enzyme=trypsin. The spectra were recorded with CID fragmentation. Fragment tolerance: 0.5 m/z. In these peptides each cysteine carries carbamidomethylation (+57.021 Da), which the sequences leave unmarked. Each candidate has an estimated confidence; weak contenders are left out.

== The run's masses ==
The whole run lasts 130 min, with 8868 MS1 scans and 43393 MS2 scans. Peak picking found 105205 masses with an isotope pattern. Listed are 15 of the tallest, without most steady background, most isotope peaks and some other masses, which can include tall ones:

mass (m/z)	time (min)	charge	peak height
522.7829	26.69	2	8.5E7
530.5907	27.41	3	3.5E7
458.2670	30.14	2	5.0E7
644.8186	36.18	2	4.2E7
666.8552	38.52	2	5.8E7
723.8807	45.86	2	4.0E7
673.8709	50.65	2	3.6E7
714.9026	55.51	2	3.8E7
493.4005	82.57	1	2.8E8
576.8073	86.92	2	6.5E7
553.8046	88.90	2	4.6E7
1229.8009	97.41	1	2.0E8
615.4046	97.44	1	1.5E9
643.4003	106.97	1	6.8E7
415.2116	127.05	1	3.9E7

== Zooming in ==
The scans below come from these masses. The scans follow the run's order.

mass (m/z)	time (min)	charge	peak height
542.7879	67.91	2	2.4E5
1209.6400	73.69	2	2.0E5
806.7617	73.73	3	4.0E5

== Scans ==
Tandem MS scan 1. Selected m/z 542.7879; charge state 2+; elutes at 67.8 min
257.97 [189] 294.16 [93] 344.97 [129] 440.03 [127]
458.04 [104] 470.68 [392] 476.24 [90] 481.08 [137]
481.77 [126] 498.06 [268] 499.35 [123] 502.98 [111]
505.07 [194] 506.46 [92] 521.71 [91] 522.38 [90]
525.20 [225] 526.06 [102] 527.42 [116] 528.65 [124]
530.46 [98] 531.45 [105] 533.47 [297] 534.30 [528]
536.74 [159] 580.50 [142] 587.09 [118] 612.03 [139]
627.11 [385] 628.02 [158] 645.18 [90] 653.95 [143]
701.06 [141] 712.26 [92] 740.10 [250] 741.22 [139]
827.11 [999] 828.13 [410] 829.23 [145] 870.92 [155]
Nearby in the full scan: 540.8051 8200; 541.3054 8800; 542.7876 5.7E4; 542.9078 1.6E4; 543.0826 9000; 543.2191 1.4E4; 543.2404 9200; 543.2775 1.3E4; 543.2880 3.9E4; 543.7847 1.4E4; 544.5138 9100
Fragment ions: y4 498.06, y5 +E 627.11, y6 +L 740.10, y7 +S 827.11, y8^2 +I 470.68, b3 +SGI 257.97, b4 +S 344.97, b5 +L 458.04, b6 +E 587.09, y4-NH3 481.08, b5-H2O 440.03, prec-H2O^2 533.47, y5 M+1 628.02, y6 M+1 741.22, y7 M+1 828.13
Assignment: SGISLEGFFK [99%]

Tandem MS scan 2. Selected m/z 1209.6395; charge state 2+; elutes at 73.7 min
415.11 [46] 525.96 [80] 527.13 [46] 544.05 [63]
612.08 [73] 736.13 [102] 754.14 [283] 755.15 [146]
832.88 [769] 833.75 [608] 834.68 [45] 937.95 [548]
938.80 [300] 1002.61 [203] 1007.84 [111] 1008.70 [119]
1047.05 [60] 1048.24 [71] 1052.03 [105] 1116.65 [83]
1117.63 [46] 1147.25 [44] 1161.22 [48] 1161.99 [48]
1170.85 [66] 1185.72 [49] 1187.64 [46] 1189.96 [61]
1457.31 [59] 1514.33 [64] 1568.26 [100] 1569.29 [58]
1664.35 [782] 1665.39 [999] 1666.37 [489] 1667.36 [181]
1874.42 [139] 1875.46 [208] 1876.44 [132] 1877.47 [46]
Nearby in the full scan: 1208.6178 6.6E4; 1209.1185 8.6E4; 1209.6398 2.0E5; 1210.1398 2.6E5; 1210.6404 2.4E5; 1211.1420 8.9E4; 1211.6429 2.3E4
Fragment ions: y13^2 736.13, y14 +P 1568.26, y17 +PLP 1875.46, y18^2 +E 1002.61, y14 M+1 1569.29, y17 M+1 1876.44
Assignment: SVEVEPLPPPVQVGEITEEELK [90%]

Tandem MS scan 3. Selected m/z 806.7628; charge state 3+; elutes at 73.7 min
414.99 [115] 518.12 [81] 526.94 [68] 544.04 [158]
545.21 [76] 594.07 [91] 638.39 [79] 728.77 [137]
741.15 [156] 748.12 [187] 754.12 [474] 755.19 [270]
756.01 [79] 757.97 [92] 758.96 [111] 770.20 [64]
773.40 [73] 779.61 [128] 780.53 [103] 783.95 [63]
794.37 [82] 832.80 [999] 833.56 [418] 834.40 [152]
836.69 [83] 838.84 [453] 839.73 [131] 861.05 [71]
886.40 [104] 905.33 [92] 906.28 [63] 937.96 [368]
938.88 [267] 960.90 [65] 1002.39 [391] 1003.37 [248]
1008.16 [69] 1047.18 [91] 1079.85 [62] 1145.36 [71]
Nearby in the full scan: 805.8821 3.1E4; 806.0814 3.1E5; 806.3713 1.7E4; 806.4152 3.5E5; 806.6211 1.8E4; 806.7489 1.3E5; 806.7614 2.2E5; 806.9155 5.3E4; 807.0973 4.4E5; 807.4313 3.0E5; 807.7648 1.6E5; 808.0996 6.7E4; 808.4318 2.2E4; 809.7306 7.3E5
Fragment ions: y4 518.12, y6 +TE 748.12, y9 +GEI 1047.18, y15^2 832.80, y17^2 +PL 937.96, y18^2 +E 1002.39, b4 414.99, b5 +E 544.04, b7 +PL 754.12, b15^2 779.61, b17^2 +IT 886.40, b20^2 +EEE 1079.85, b15-H2O^2 770.20, b5 M+1 545.21, b7 M+1 755.19
Assignment: SVEVEPLPPPVQVGEITEEELK [90%]

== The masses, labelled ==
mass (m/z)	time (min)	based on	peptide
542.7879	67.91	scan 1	SGISLEGFFK
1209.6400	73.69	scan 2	SVEVEPLPPPVQVGEITEEELK
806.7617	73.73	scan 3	SVEVEPLPPPVQVGEITEEELK